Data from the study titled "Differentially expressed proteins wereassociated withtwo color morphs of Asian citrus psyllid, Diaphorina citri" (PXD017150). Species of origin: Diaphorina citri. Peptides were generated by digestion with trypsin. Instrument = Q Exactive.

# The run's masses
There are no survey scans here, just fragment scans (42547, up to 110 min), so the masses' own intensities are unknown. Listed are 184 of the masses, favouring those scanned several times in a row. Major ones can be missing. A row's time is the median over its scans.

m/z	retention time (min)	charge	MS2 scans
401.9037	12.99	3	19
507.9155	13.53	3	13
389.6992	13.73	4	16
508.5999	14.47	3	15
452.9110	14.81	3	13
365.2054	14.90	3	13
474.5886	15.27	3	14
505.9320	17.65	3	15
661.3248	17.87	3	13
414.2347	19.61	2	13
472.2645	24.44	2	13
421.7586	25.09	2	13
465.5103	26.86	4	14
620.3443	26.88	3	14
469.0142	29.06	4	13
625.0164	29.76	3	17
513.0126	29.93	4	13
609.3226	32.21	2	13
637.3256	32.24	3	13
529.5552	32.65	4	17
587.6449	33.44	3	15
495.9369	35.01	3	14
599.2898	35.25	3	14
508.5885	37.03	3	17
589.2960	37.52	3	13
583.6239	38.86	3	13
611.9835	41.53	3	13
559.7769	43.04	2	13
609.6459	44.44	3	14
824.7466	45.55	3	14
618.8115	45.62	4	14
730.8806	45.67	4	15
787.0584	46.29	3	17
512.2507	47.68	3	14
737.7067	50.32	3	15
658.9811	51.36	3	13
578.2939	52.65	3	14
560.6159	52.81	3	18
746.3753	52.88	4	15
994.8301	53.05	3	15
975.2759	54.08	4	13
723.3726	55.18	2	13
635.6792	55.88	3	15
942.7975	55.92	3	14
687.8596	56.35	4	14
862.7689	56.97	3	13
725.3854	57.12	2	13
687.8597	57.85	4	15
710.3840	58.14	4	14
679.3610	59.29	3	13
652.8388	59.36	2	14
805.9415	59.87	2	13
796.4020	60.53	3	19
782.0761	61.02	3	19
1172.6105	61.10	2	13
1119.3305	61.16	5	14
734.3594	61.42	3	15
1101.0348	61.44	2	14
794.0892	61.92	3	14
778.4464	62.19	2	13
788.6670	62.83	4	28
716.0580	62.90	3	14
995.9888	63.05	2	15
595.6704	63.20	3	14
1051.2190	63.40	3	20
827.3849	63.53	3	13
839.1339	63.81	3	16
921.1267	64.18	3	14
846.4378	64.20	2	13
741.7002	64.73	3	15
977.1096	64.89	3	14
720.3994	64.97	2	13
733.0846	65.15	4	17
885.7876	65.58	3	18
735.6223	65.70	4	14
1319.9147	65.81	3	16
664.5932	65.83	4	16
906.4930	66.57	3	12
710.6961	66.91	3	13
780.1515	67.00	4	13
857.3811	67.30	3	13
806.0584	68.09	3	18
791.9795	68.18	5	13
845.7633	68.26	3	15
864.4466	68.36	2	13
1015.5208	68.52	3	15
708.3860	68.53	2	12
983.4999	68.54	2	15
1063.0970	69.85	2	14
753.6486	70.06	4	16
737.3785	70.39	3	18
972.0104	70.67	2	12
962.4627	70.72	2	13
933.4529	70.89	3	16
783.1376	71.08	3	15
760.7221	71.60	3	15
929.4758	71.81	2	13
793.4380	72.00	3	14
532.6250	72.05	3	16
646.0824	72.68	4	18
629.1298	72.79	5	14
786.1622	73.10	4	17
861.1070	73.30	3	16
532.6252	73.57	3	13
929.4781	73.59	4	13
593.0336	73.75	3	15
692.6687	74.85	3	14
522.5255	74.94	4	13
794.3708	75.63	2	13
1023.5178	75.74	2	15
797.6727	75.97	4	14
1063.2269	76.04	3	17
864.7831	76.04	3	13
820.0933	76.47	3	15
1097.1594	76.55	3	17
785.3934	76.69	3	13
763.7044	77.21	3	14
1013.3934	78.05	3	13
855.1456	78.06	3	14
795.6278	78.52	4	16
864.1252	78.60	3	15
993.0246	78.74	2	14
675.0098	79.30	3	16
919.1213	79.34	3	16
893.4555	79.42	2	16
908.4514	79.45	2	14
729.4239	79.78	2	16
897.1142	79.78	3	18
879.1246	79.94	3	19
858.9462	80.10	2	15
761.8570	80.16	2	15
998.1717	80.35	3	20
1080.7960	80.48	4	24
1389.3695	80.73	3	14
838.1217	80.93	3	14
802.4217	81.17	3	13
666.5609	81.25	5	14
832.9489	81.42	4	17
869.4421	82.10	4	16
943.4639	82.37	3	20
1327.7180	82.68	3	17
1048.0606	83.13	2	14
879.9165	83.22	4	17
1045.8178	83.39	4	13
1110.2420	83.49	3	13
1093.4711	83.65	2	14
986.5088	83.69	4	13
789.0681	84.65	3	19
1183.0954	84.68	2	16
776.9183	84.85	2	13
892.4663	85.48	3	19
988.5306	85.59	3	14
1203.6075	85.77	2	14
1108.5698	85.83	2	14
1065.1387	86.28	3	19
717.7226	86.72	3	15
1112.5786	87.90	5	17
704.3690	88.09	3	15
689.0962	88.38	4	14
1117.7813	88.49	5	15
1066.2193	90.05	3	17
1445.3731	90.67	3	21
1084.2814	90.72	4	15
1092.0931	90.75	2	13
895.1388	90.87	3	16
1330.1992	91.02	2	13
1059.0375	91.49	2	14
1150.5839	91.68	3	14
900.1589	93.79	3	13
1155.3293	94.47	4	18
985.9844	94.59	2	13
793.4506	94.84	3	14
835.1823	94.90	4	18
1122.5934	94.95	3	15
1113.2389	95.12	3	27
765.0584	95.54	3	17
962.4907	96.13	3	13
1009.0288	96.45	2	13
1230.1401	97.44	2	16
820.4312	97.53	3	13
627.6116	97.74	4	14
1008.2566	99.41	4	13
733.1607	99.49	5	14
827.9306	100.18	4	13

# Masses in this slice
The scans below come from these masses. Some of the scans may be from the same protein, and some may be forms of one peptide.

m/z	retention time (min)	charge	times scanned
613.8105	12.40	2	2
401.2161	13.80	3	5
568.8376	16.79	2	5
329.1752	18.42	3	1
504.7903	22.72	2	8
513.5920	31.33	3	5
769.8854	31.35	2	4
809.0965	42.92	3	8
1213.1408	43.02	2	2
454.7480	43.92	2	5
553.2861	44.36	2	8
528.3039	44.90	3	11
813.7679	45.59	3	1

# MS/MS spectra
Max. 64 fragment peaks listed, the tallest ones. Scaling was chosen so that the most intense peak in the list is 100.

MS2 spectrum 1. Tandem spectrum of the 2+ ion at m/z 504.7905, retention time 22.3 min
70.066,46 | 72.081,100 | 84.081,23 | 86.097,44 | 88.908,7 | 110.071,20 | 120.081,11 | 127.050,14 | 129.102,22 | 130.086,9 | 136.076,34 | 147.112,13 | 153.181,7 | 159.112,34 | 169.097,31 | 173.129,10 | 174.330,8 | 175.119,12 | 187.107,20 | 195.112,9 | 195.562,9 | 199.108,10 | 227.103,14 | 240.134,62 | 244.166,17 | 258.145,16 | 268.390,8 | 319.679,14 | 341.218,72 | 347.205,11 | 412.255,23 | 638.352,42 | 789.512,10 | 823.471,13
Assignments: 147.11 (y1), 244.17 (y2), 341.22 (y3), 412.26 (y4), 638.35 (y6), 319.68 (y6^2), 187.11 (b2), 258.15 (b3), 129.10 (y1-18), 130.09 (y1-17), 169.10 (b2-18), 240.13 (b3-18), 159.11 (a2), 195.11 (int PP), 199.11 (int PE-28), 227.10 (int PE), 70.07 (immonium P), 72.08 (immonium V), 84.08 (immonium K-17), 86.10 (immonium L/I)
Candidate: VSALPEAPPK [99%]

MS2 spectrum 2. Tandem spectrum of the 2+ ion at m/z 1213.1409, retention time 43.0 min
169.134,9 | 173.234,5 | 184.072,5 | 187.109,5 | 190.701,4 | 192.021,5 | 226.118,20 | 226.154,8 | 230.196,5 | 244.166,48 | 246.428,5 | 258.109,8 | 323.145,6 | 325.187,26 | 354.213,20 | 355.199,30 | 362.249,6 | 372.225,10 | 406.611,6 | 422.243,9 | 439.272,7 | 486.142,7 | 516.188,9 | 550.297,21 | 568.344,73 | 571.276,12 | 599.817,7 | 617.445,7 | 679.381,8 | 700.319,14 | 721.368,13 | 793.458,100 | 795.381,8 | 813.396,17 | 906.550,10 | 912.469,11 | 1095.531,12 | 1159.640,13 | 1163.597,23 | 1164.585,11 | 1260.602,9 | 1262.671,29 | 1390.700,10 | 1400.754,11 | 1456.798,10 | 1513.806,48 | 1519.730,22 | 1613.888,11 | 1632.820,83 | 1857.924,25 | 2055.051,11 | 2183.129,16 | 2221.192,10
Assignments: 244.17 (y2), 372.23 (y3), 568.34 (y5), 793.46 (y7), 906.55 (y8), 1456.80 (y13), 1513.81 (y14), 571.28 (b5), 700.32 (b6), 813.40 (b7), 912.47 (b8), 1390.70 (b13), 1519.73 (b14), 1632.82 (b15), 1857.92 (b17), 226.15 (y2-18), 354.21 (y3-18), 355.20 (y3-17), 679.38 (y6-17), 795.38 (b7-18), 226.12 (int PQ), 258.11 (int QE), 325.19 (int QPV), 422.24 (int PQPV), 550.30 (int PQPVQ)
Candidate: ALQEEELVGGHVQEIPQPVQPK [99%]

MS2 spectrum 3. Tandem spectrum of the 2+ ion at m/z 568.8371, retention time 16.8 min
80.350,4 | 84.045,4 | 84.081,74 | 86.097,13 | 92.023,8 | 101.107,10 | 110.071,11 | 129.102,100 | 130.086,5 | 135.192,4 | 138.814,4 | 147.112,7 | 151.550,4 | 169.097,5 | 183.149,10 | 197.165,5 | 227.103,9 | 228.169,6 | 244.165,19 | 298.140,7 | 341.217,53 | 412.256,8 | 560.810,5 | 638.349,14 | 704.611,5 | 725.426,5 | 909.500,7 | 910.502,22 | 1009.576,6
Compared with scan 1, the neutral mass is about 128.09 Da heavier. Recurring here: scan 1's y1, y2, y3, y4 and y6.
Assignments: 147.11 (y1), 244.17 (y2), 341.22 (y3), 412.26 (y4), 638.35 (y6), 909.50 (y9), 228.17 (b2), 129.10 (y1-18), 130.09 (y1-17), 101.11 (a1), 298.14 (int PEA), 84.05 (immonium E-18), 84.08 (immonium K-17), 86.10 (immonium L/I)
Candidate: KVSALPEAPPK [99%]

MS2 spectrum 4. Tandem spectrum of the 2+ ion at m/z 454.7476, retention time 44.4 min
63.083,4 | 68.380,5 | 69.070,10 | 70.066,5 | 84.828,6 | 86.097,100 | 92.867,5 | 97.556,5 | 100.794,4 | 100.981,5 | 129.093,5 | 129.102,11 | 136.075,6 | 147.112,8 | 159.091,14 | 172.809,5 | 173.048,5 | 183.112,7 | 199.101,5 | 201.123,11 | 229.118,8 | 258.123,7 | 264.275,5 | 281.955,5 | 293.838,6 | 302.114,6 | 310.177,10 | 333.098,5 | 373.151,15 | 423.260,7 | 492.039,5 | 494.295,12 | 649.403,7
Assignments: 147.11 (y1), 310.18 (y2), 423.26 (y3), 494.30 (y4), 229.12 (b2), 129.10 (y1-18), 201.12 (a2), 258.12 (int WA), 302.11 (int DW), 373.15 (int DWA), 86.10 (immonium L/I), 136.08 (immonium Y), 159.09 (immonium W)
Candidate: IDWALYK [99%]

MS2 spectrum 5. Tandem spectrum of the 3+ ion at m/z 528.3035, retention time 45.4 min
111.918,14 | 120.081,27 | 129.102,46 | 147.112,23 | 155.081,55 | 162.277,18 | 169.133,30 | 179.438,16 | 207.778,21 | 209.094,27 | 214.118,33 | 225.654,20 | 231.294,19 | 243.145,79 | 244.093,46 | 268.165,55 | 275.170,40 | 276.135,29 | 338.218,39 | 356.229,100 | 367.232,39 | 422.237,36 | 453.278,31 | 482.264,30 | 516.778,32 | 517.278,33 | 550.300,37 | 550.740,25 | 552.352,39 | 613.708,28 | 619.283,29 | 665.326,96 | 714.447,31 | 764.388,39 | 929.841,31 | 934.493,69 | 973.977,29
Assignments: 147.11 (y1), 275.17 (y2), 422.24 (y3), 550.30 (y4), 665.33 (y5), 764.39 (y6), 934.49 (y8), 243.15 (b2), 356.23 (b3), 453.28 (b4), 552.35 (b5), 129.10 (y1-18), 338.22 (b3-18), 268.17 (b5-17^2), 155.08 (int PG), 244.09 (int DQ), 276.14 (int QF), 367.23 (int VPGL), 120.08 (immonium F)
Candidate: NKIPVPGLVDQFQK [99%]

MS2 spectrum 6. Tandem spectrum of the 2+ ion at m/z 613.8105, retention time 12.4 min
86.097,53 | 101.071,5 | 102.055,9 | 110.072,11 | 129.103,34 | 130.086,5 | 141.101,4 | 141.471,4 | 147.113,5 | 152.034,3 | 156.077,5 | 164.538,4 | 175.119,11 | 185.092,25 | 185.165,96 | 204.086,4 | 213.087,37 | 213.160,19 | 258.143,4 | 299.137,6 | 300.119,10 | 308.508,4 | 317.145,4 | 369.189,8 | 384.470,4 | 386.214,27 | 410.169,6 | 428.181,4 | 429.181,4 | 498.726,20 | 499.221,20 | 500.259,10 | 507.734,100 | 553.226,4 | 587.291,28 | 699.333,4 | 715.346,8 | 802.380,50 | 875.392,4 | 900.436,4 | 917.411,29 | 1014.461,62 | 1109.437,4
Assignments: 175.12 (y1), 386.21 (y3), 500.26 (y4), 587.29 (y5), 715.35 (y6), 802.38 (y7), 917.41 (y8), 1014.46 (y9), 507.73 (y9^2), 213.16 (b2), 369.19 (y3-17), 498.73 (y9-18^2), 499.22 (y9-17^2), 185.17 (a2), 185.09 (int PD-28), 213.09 (int PD), 299.14 (int SNP), 300.12 (int PDS), 428.18 (int PDSQ), 86.10 (immonium L/I), 101.07 (immonium Q)
Candidate: VIPDSQSNPNR [99%]

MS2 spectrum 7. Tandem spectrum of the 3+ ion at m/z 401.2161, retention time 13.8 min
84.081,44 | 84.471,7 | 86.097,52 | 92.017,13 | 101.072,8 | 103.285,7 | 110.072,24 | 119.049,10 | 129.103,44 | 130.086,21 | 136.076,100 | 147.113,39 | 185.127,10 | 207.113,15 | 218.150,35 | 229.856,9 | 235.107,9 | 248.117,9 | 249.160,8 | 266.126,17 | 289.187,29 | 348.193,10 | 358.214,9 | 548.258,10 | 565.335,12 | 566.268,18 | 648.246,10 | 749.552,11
Assignments: 147.11 (y1), 218.15 (y2), 129.10 (b2^2), 130.09 (y1-17), 84.08 (immonium K-17), 110.07 (immonium H)
Candidate: KKHAAEM[Oxidation]ATAK [55%]

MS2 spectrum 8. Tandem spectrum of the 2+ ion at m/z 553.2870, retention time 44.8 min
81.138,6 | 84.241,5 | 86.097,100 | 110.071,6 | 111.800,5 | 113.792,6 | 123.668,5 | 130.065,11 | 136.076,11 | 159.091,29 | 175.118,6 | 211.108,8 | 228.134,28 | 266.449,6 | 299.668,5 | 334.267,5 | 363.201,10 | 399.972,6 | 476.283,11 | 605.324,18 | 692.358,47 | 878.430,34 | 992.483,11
Assignments: 175.12 (y1), 363.20 (y3), 476.28 (y4), 605.32 (y5), 692.36 (y6), 878.43 (y7), 992.48 (y8), 228.13 (b2), 211.11 (b2-17), 86.10 (immonium L/I), 159.09 (immonium W)
Candidate: INWSELTSR [99%]

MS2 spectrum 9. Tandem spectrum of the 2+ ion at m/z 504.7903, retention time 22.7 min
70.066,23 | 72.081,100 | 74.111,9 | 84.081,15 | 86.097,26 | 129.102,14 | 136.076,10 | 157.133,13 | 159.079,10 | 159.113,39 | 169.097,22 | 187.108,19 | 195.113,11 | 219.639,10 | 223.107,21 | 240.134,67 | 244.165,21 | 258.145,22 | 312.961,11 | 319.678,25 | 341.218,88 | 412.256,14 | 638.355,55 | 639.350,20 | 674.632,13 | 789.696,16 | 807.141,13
Same precursor as scan 1 and at about the same time. Shared peaks include scan 1's b2, b3, y2, y3, y4, y6 and y6^2.
Assignments: 244.17 (y2), 341.22 (y3), 412.26 (y4), 638.36 (y6), 319.68 (y6^2), 187.11 (b2), 258.15 (b3), 129.10 (y1-18), 169.10 (b2-18), 240.13 (b3-18), 159.11 (a2), 195.11 (int PP), 70.07 (immonium P), 72.08 (immonium V), 84.08 (immonium K-17), 86.10 (immonium L/I)
Candidate: VSALPEAPPK [99%]

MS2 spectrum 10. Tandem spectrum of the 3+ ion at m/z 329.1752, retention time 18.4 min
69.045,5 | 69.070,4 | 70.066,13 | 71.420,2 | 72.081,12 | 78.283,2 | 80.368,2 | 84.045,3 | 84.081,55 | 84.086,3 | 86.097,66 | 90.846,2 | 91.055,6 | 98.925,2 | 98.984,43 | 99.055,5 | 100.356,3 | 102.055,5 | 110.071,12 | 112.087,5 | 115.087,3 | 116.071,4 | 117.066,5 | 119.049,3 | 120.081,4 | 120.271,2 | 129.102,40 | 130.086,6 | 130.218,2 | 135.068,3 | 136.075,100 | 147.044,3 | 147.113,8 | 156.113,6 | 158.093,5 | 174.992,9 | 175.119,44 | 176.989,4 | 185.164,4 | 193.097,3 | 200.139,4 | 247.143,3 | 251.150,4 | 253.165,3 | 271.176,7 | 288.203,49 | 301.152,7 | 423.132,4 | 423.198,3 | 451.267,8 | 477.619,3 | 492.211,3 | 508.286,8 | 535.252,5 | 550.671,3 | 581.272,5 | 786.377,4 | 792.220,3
Assignments: 175.12 (y1), 288.20 (y2), 451.27 (y3), 508.29 (y4), 786.38 (y6), 200.14 (b2), 535.25 (b5), 158.09 (y1-17), 271.18 (y2-17), 84.08 (immonium K-17), 86.10 (immonium L/I), 112.09 (immonium R-17), 136.08 (immonium Y)
Candidate: AKYDGYLR [98%]

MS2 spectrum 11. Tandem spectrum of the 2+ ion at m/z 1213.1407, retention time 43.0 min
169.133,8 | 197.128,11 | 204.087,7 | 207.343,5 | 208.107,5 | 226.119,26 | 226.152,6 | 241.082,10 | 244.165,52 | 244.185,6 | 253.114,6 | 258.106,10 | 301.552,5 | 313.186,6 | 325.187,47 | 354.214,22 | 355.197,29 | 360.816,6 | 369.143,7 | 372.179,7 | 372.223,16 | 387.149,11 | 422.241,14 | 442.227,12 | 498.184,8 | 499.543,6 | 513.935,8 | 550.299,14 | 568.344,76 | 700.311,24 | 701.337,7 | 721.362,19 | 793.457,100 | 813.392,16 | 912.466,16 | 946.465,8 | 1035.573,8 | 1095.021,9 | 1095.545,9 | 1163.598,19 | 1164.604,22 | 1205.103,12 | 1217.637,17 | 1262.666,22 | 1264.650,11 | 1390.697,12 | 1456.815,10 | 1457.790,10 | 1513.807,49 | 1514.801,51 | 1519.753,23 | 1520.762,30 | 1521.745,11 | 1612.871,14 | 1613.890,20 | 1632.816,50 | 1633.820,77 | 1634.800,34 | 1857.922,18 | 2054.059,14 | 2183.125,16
Same precursor as scan 2 and at about the same time. Shared peaks include scan 2's b14, b15, b17, y2, y3, y5, y7 and y14.
Assignments: 244.17 (y2), 372.22 (y3), 568.34 (y5), 793.46 (y7), 1035.57 (y9), 1513.81 (y14), 1612.87 (y15), 313.19 (b3), 442.23 (b4), 700.31 (b6), 813.39 (b7), 912.47 (b8), 1390.70 (b13), 1519.75 (b14), 1632.82 (b15), 1857.92 (b17), 2054.06 (b19), 226.15 (y2-18), 354.21 (y3-18), 355.20 (y3-17), 169.13 (int PV-28), 197.13 (int PV), 226.12 (int PQ), 258.11 (int QE), 325.19 (int QPV), 387.15 (int QEE), 422.24 (int PQPV), 550.30 (int PQPVQ), 1514.80 (y14+i), 1520.76 (b14+i), 1633.82 (b15+i)
Candidate: ALQEEELVGGHVQEIPQPVQPK [99%]

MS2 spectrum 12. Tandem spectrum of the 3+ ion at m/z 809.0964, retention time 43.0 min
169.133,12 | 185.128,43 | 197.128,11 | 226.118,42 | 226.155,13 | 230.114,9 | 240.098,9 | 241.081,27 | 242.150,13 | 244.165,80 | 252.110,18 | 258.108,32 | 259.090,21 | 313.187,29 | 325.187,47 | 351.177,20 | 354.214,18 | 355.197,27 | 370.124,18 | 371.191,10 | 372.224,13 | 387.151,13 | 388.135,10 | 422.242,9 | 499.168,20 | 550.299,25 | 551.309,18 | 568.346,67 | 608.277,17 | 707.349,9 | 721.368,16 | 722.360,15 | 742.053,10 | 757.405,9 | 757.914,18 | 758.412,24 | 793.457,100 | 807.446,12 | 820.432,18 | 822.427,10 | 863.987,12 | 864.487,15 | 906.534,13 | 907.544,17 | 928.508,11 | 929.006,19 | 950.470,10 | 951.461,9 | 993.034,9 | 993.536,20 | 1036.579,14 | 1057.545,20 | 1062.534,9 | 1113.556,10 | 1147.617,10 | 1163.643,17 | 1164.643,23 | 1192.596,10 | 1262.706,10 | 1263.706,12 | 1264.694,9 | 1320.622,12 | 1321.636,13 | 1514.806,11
The same neutral mass as scan 2, in a different charge state and at about the same time. Shared peaks include scan 2's y2, y3, y5, y7 and y8.
Assignments: 244.17 (y2), 372.22 (y3), 568.35 (y5), 793.46 (y7), 906.53 (y8), 1163.64 (y10), 1262.71 (y11), 757.41 (y14^2), 185.13 (b2), 313.19 (b3), 226.16 (y2-18), 354.21 (y3-18), 355.20 (y3-17), 252.11 (int GGH), 325.19 (int QPV), 351.18 (int VGGH), 370.12 (int EEE-18), 371.19 (int LQE), 387.15 (int QEE), 388.14 (int EEE), 422.24 (int PQPV), 550.30 (int PQPVQ), 1164.64 (y10+i), 1263.71 (y11+i)
Candidate: ALQEEELVGGHVQEIPQPVQPK [90%]

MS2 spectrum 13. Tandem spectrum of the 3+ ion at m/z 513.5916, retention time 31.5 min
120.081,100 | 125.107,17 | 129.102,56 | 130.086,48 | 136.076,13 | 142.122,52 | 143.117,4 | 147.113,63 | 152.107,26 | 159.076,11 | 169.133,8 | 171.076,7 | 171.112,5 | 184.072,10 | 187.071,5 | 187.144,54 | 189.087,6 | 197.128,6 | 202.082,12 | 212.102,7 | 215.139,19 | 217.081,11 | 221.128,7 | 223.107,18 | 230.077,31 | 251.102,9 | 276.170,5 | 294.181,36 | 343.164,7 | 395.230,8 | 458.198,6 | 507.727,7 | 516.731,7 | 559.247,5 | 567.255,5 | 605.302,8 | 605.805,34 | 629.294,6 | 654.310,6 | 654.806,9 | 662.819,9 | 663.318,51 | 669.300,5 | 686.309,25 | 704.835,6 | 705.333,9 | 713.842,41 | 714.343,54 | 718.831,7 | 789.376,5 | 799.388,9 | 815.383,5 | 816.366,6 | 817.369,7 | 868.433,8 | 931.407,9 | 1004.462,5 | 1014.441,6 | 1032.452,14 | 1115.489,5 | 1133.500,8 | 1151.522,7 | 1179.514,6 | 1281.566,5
Assignments: 147.11 (y1), 294.18 (y2), 395.23 (y3), 605.30 (y10^2), 662.82 (y11^2), 215.14 (b2), 129.10 (y1-18), 130.09 (y1-17), 276.17 (y2-18), 197.13 (b2-18), 187.14 (a2), 458.20 (int DADR), 120.08 (immonium F)
Candidate: LTDADRPNFNTFK [90%]

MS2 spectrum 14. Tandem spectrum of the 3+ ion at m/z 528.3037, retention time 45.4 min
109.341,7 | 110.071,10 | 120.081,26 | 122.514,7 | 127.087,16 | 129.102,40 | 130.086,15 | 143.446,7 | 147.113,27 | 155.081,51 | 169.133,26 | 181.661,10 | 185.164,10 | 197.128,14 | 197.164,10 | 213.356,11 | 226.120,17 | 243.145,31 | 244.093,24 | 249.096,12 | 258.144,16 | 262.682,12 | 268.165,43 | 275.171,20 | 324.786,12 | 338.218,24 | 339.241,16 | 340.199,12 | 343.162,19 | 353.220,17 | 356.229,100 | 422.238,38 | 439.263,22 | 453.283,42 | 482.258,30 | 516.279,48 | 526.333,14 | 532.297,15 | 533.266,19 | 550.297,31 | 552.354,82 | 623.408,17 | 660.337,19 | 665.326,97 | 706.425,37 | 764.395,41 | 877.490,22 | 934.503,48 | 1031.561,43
The same precursor as scan 5 and at about the same time. Shared peaks include scan 5's b5, y1, y2, y3, y4, y5, y6 and y8.
Assignments: 147.11 (y1), 275.17 (y2), 422.24 (y3), 550.30 (y4), 665.33 (y5), 764.40 (y6), 877.49 (y7), 934.50 (y8), 1031.56 (y9), 516.28 (y9^2), 243.15 (b2), 356.23 (b3), 453.28 (b4), 552.35 (b5), 706.43 (b7), 129.10 (y1-18), 130.09 (y1-17), 258.14 (y2-17), 533.27 (y4-17), 226.12 (b2-17), 338.22 (b3-18), 268.17 (b5-17^2), 127.09 (int PG-28), 155.08 (int PG), 169.13 (int PV-28), 197.13 (int PV), 244.09 (int DQ), 339.24 (int KIP), 343.16 (int VDQ), 482.26 (int PGLVD), 120.08 (immonium F)
Candidate: NKIPVPGLVDQFQK [99%]

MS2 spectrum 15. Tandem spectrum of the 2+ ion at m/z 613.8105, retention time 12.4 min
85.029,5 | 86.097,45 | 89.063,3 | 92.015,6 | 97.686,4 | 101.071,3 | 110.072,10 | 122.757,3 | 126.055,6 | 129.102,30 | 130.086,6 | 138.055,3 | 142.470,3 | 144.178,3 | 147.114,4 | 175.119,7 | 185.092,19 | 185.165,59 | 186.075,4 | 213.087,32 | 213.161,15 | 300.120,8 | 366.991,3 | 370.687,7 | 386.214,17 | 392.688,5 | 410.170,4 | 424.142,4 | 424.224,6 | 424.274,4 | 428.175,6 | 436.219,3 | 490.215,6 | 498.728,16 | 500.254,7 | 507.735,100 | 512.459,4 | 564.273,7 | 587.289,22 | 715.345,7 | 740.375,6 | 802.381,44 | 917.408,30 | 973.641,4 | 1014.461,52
The same precursor as scan 6 and at about the same time. Shared peaks include that scan's y3, y4, y5, y6, y7, y8, y9 and y9^2.
Assignments: 175.12 (y1), 386.21 (y3), 500.25 (y4), 587.29 (y5), 715.35 (y6), 802.38 (y7), 917.41 (y8), 1014.46 (y9), 507.74 (y9^2), 564.27 (y10^2), 213.16 (b2), 392.69 (y7-18^2), 498.73 (y9-18^2), 185.17 (a2), 185.09 (int PD-28), 213.09 (int PD), 300.12 (int PDS), 428.18 (int PDSQ), 86.10 (immonium L/I), 101.07 (immonium Q)
Candidate: VIPDSQSNPNR [99%]

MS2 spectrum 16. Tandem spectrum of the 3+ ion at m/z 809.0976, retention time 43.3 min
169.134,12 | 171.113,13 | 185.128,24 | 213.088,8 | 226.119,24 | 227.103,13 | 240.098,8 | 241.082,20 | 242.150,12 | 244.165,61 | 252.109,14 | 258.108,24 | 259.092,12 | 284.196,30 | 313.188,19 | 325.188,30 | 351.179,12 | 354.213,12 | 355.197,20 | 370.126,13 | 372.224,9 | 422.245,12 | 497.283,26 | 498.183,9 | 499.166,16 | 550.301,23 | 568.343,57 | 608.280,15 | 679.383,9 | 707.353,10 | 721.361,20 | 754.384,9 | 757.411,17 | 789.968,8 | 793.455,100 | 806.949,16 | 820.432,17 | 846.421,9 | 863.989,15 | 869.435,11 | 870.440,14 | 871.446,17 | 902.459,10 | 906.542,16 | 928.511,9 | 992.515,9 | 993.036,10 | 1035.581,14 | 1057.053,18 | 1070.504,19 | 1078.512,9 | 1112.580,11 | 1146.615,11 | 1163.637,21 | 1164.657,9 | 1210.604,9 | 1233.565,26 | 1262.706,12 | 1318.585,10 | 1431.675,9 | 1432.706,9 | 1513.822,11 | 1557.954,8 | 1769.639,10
The same precursor as scan 12 and at about the same time. Shared peaks include that scan's y2, y3, y5, y7, y8, y10, y11 and y14^2.
Assignments: 244.17 (y2), 372.22 (y3), 568.34 (y5), 793.46 (y7), 906.54 (y8), 1035.58 (y9), 1163.64 (y10), 1262.71 (y11), 1513.82 (y14), 757.41 (y14^2), 806.95 (y15^2), 992.52 (y18^2), 1057.05 (y19^2), 185.13 (b2), 313.19 (b3), 354.21 (y3-18), 355.20 (y3-17), 679.38 (y6-17), 1146.62 (y10-17), 226.12 (int PQ), 240.10 (int QE-18), 241.08 (int EE-18), 242.15 (int LQ), 252.11 (int GGH), 258.11 (int QE), 259.09 (int EE), 325.19 (int QPV), 351.18 (int VGGH), 550.30 (int PQPVQ)
Candidate: ALQEEELVGGHVQEIPQPVQPK [99%]

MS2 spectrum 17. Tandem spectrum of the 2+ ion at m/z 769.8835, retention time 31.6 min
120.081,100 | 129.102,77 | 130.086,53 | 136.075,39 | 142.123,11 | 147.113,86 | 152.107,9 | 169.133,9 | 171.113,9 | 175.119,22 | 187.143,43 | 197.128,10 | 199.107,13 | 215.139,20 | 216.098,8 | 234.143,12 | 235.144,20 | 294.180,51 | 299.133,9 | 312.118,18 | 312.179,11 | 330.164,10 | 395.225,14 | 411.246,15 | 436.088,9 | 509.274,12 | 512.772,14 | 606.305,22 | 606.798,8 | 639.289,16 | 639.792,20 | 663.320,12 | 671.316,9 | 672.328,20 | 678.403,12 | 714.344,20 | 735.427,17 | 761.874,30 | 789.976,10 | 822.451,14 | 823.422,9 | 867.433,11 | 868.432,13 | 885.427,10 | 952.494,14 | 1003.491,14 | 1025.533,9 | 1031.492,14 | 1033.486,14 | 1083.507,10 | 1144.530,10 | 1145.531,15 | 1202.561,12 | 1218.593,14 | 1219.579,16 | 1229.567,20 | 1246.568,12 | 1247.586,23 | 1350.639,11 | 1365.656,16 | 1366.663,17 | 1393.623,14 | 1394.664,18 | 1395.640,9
The same neutral mass as scan 13, at another charge and at about the same time. Recurring here: that scan's b2, y1, y2 and y3.
Assignments: 147.11 (y1), 294.18 (y2), 395.23 (y3), 509.27 (y4), 867.43 (y7), 215.14 (b2), 330.16 (b3), 672.33 (b6), 1144.53 (b10), 129.10 (y1-18), 130.09 (y1-17), 197.13 (b2-18), 187.14 (a2), 120.08 (immonium F)
Candidate: LTDADRPNFNTFK [99%]

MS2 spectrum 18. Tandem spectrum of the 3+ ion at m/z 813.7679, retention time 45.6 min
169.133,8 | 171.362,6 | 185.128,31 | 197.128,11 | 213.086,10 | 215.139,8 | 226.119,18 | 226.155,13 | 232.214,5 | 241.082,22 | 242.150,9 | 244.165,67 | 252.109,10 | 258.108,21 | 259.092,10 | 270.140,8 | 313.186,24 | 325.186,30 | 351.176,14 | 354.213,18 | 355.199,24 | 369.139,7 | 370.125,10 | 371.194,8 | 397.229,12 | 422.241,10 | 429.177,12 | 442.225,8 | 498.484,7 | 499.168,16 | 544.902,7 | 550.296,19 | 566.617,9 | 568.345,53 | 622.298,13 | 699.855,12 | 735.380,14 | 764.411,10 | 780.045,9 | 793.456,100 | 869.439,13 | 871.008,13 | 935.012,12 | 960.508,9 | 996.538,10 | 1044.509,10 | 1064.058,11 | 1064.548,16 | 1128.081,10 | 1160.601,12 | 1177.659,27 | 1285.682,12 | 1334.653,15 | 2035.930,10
Assignments: 244.17 (y2), 568.35 (y5), 793.46 (y7), 397.23 (y7^2), 1177.66 (y10), 764.41 (y14^2), 935.01 (y17^2), 1064.06 (y19^2), 1128.08 (y20^2), 185.13 (b2), 313.19 (b3), 442.23 (b4), 226.16 (y2-18), 354.21 (y3-18), 355.20 (y3-17), 169.13 (int PV-28), 197.13 (int PV), 226.12 (int PQ), 241.08 (int EE-18), 242.15 (int LQ), 252.11 (int GGH), 258.11 (int QE), 259.09 (int EE), 325.19 (int QPV), 351.18 (int VGGH), 371.19 (int LQE), 422.24 (int PQPV), 550.30 (int PQPVQ)
Candidate: ALQEEELVGGHVQE[Methyl]IPQPVQPK [40%]

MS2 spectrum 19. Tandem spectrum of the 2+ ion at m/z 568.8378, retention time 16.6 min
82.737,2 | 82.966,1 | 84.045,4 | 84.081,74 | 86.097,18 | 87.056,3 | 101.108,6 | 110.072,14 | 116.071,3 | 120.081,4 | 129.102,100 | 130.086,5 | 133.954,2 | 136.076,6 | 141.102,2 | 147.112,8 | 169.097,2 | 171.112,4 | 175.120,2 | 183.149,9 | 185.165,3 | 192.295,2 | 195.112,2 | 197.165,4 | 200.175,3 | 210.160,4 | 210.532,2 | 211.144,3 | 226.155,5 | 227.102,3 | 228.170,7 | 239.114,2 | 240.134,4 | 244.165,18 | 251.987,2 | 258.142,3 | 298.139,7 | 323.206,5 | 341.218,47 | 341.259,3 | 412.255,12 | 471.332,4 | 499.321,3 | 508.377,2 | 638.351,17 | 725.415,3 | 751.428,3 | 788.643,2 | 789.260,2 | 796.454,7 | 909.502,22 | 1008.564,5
The same precursor as scan 3 and at about the same time. Recurring here: that scan's b2, y1, y2, y3, y4, y6 and y9.
Assignments: 147.11 (y1), 244.17 (y2), 341.22 (y3), 412.26 (y4), 638.35 (y6), 751.43 (y7), 909.50 (y9), 1008.56 (y10), 228.17 (b2), 499.32 (b5), 725.42 (b7), 796.45 (b8), 129.10 (y1-18), 130.09 (y1-17), 226.16 (y2-18), 323.21 (y3-18), 210.16 (b2-18), 211.14 (b2-17), 101.11 (a1), 200.18 (a2), 141.10 (int AP-28), 169.10 (int AP), 195.11 (int PP), 227.10 (int PE), 240.13 (int VSA-18), 258.14 (int VSA), 298.14 (int PEA), 84.05 (immonium E-18), 84.08 (immonium K-17), 86.10 (immonium L/I)
Candidate: KVSALPEAPPK [99%]

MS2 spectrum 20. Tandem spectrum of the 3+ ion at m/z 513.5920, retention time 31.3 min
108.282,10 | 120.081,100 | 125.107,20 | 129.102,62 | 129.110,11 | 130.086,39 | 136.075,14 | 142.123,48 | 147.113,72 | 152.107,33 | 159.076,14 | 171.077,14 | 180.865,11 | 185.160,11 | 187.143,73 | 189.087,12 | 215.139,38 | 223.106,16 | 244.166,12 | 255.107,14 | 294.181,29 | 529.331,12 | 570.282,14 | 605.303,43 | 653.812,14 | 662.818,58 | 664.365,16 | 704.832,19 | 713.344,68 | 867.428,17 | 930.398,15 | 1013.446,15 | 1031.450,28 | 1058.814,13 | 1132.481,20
Same precursor as scan 13 and at about the same time. Recurring here: scan 13's b2, y1, y2, y10^2 and y11^2.
Assignments: 147.11 (y1), 294.18 (y2), 867.43 (y7), 605.30 (y10^2), 662.82 (y11^2), 713.34 (y12^2), 215.14 (b2), 129.10 (y1-18), 130.09 (y1-17), 653.81 (y11-18^2), 704.83 (y12-17^2), 187.14 (a2), 120.08 (immonium F)
Candidate: LTDADRPNFNTFK [99%]

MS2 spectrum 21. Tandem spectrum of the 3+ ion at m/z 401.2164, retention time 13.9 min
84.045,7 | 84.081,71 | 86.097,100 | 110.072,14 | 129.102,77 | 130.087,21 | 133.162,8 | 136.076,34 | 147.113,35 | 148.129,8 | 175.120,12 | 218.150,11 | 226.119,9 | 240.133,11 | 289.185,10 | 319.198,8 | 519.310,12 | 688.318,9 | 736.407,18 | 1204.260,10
Assignments: 147.11 (y1), 218.15 (y2), 319.20 (y3), 129.10 (b2^2), 130.09 (y1-17), 519.31 (b5-17), 84.05 (immonium E-18), 84.08 (immonium K-17), 110.07 (immonium H)
Candidate: KKHAAEM[Oxidation]ATAK [85%]

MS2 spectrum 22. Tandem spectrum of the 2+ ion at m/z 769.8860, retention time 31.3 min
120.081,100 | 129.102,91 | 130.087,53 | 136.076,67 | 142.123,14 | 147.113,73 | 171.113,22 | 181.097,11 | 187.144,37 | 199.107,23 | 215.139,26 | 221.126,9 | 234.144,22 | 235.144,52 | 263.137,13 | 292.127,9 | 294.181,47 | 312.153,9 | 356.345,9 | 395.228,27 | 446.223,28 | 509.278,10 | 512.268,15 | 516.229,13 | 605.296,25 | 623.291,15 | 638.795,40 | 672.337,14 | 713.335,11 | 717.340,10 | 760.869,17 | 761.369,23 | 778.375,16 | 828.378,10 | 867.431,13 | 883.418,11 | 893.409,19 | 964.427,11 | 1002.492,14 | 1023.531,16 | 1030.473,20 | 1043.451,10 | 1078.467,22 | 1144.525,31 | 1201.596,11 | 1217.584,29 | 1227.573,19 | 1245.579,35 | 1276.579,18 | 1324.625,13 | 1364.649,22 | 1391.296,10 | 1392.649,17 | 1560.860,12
The same neutral mass as scan 20, at another charge and at about the same time. Recurring here: scan 20's b2, y1, y2, y7, y10^2 and y12^2.
Assignments: 147.11 (y1), 294.18 (y2), 395.23 (y3), 509.28 (y4), 867.43 (y7), 1023.53 (y8), 512.27 (y8^2), 605.30 (y10^2), 1324.63 (y11), 713.34 (y12^2), 215.14 (b2), 516.23 (b5), 672.34 (b6), 883.42 (b8), 1144.53 (b10), 1245.58 (b11), 623.29 (b11^2), 1392.65 (b12), 129.10 (y1-18), 130.09 (y1-17), 312.15 (b3-18), 1227.57 (b11-18), 187.14 (a2), 1217.58 (a11), 1364.65 (a12), 760.87 (precursor-18^2), 761.37 (precursor-17^2), 120.08 (immonium F)
Candidate: LTDADRPNFNTFK [99%]

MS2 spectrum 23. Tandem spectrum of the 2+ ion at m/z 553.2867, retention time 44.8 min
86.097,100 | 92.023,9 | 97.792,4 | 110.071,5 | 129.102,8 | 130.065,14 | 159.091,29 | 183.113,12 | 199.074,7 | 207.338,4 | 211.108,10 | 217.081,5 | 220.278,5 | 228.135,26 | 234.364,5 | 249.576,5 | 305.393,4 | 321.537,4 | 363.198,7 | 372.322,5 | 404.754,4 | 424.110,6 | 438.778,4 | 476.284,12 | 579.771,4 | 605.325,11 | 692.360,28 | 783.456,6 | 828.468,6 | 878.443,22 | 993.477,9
Same precursor as scan 8 and at about the same time. The peaks in common include scan 8's b2, y3, y4, y5, y6 and y7.
Assignments: 363.20 (y3), 476.28 (y4), 605.33 (y5), 692.36 (y6), 878.44 (y7), 228.14 (b2), 211.11 (b2-17), 199.07 (int SE-18), 217.08 (int SE), 86.10 (immonium L/I), 159.09 (immonium W)
Candidate: INWSELTSR [99%]

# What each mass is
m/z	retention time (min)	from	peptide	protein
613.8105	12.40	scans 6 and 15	VIPDSQSNPNR	PDZ and LIM domain protein 3 isoform X1 (A0A1S3DG36)
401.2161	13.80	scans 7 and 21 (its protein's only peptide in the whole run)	KKHAAEM[Oxidation]ATAK	Homeobox protein bagpipe-like (A0A1S3DGG1) (rests on one peptide)
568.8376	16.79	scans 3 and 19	KVSALPEAPPK	ATP synthase subunit d, mitochondrial (Q0PXU6)
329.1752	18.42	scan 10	AKYDGYLR	ATP synthase subunit d, mitochondrial (Q0PXU6)
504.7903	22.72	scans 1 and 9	VSALPEAPPK	ATP synthase subunit d, mitochondrial (Q0PXU6)
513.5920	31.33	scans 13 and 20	LTDADRPNFNTFK	ATP synthase subunit d, mitochondrial (Q0PXU6)
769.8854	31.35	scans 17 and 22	LTDADRPNFNTFK	ATP synthase subunit d, mitochondrial (Q0PXU6)
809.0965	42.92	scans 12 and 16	ALQEEELVGGHVQEIPQPVQPK	PDZ and LIM domain protein 3 isoform X1 (A0A1S3DG36)
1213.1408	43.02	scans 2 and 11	ALQEEELVGGHVQEIPQPVQPK	PDZ and LIM domain protein 3 isoform X1 (A0A1S3DG36)
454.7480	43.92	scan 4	IDWALYK	ATP synthase subunit d, mitochondrial (Q0PXU6)
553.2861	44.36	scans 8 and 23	INWSELTSR	ATP synthase subunit d, mitochondrial (Q0PXU6)
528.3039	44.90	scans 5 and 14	NKIPVPGLVDQFQK	ATP synthase subunit d, mitochondrial (Q0PXU6)
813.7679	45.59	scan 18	ALQEEELVGGHVQE[Methyl]IPQPVQPK (only a guess)	PDZ and LIM domain protein 3 isoform X1 (A0A1S3DG36), if the peptide is right

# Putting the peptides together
- Scans 1, 3, 4, 5, 8, 9, 10, 13, 14, 17, 19, 20, 22 and 23: 7 peptides of ATP synthase subunit d, mitochondrial (LOC103510015, Q0PXU6). These scans cover residues 11-72 of its 181 residues.
- Scans 2, 6, 11, 12, 15 and 16: 2 peptides of PDZ and LIM domain protein 3 isoform X1 (LOC103517780, A0A1S3DG36). These scans cover residues 229-239 and 318-339 of its 388 residues. Scan 18 may belong here too.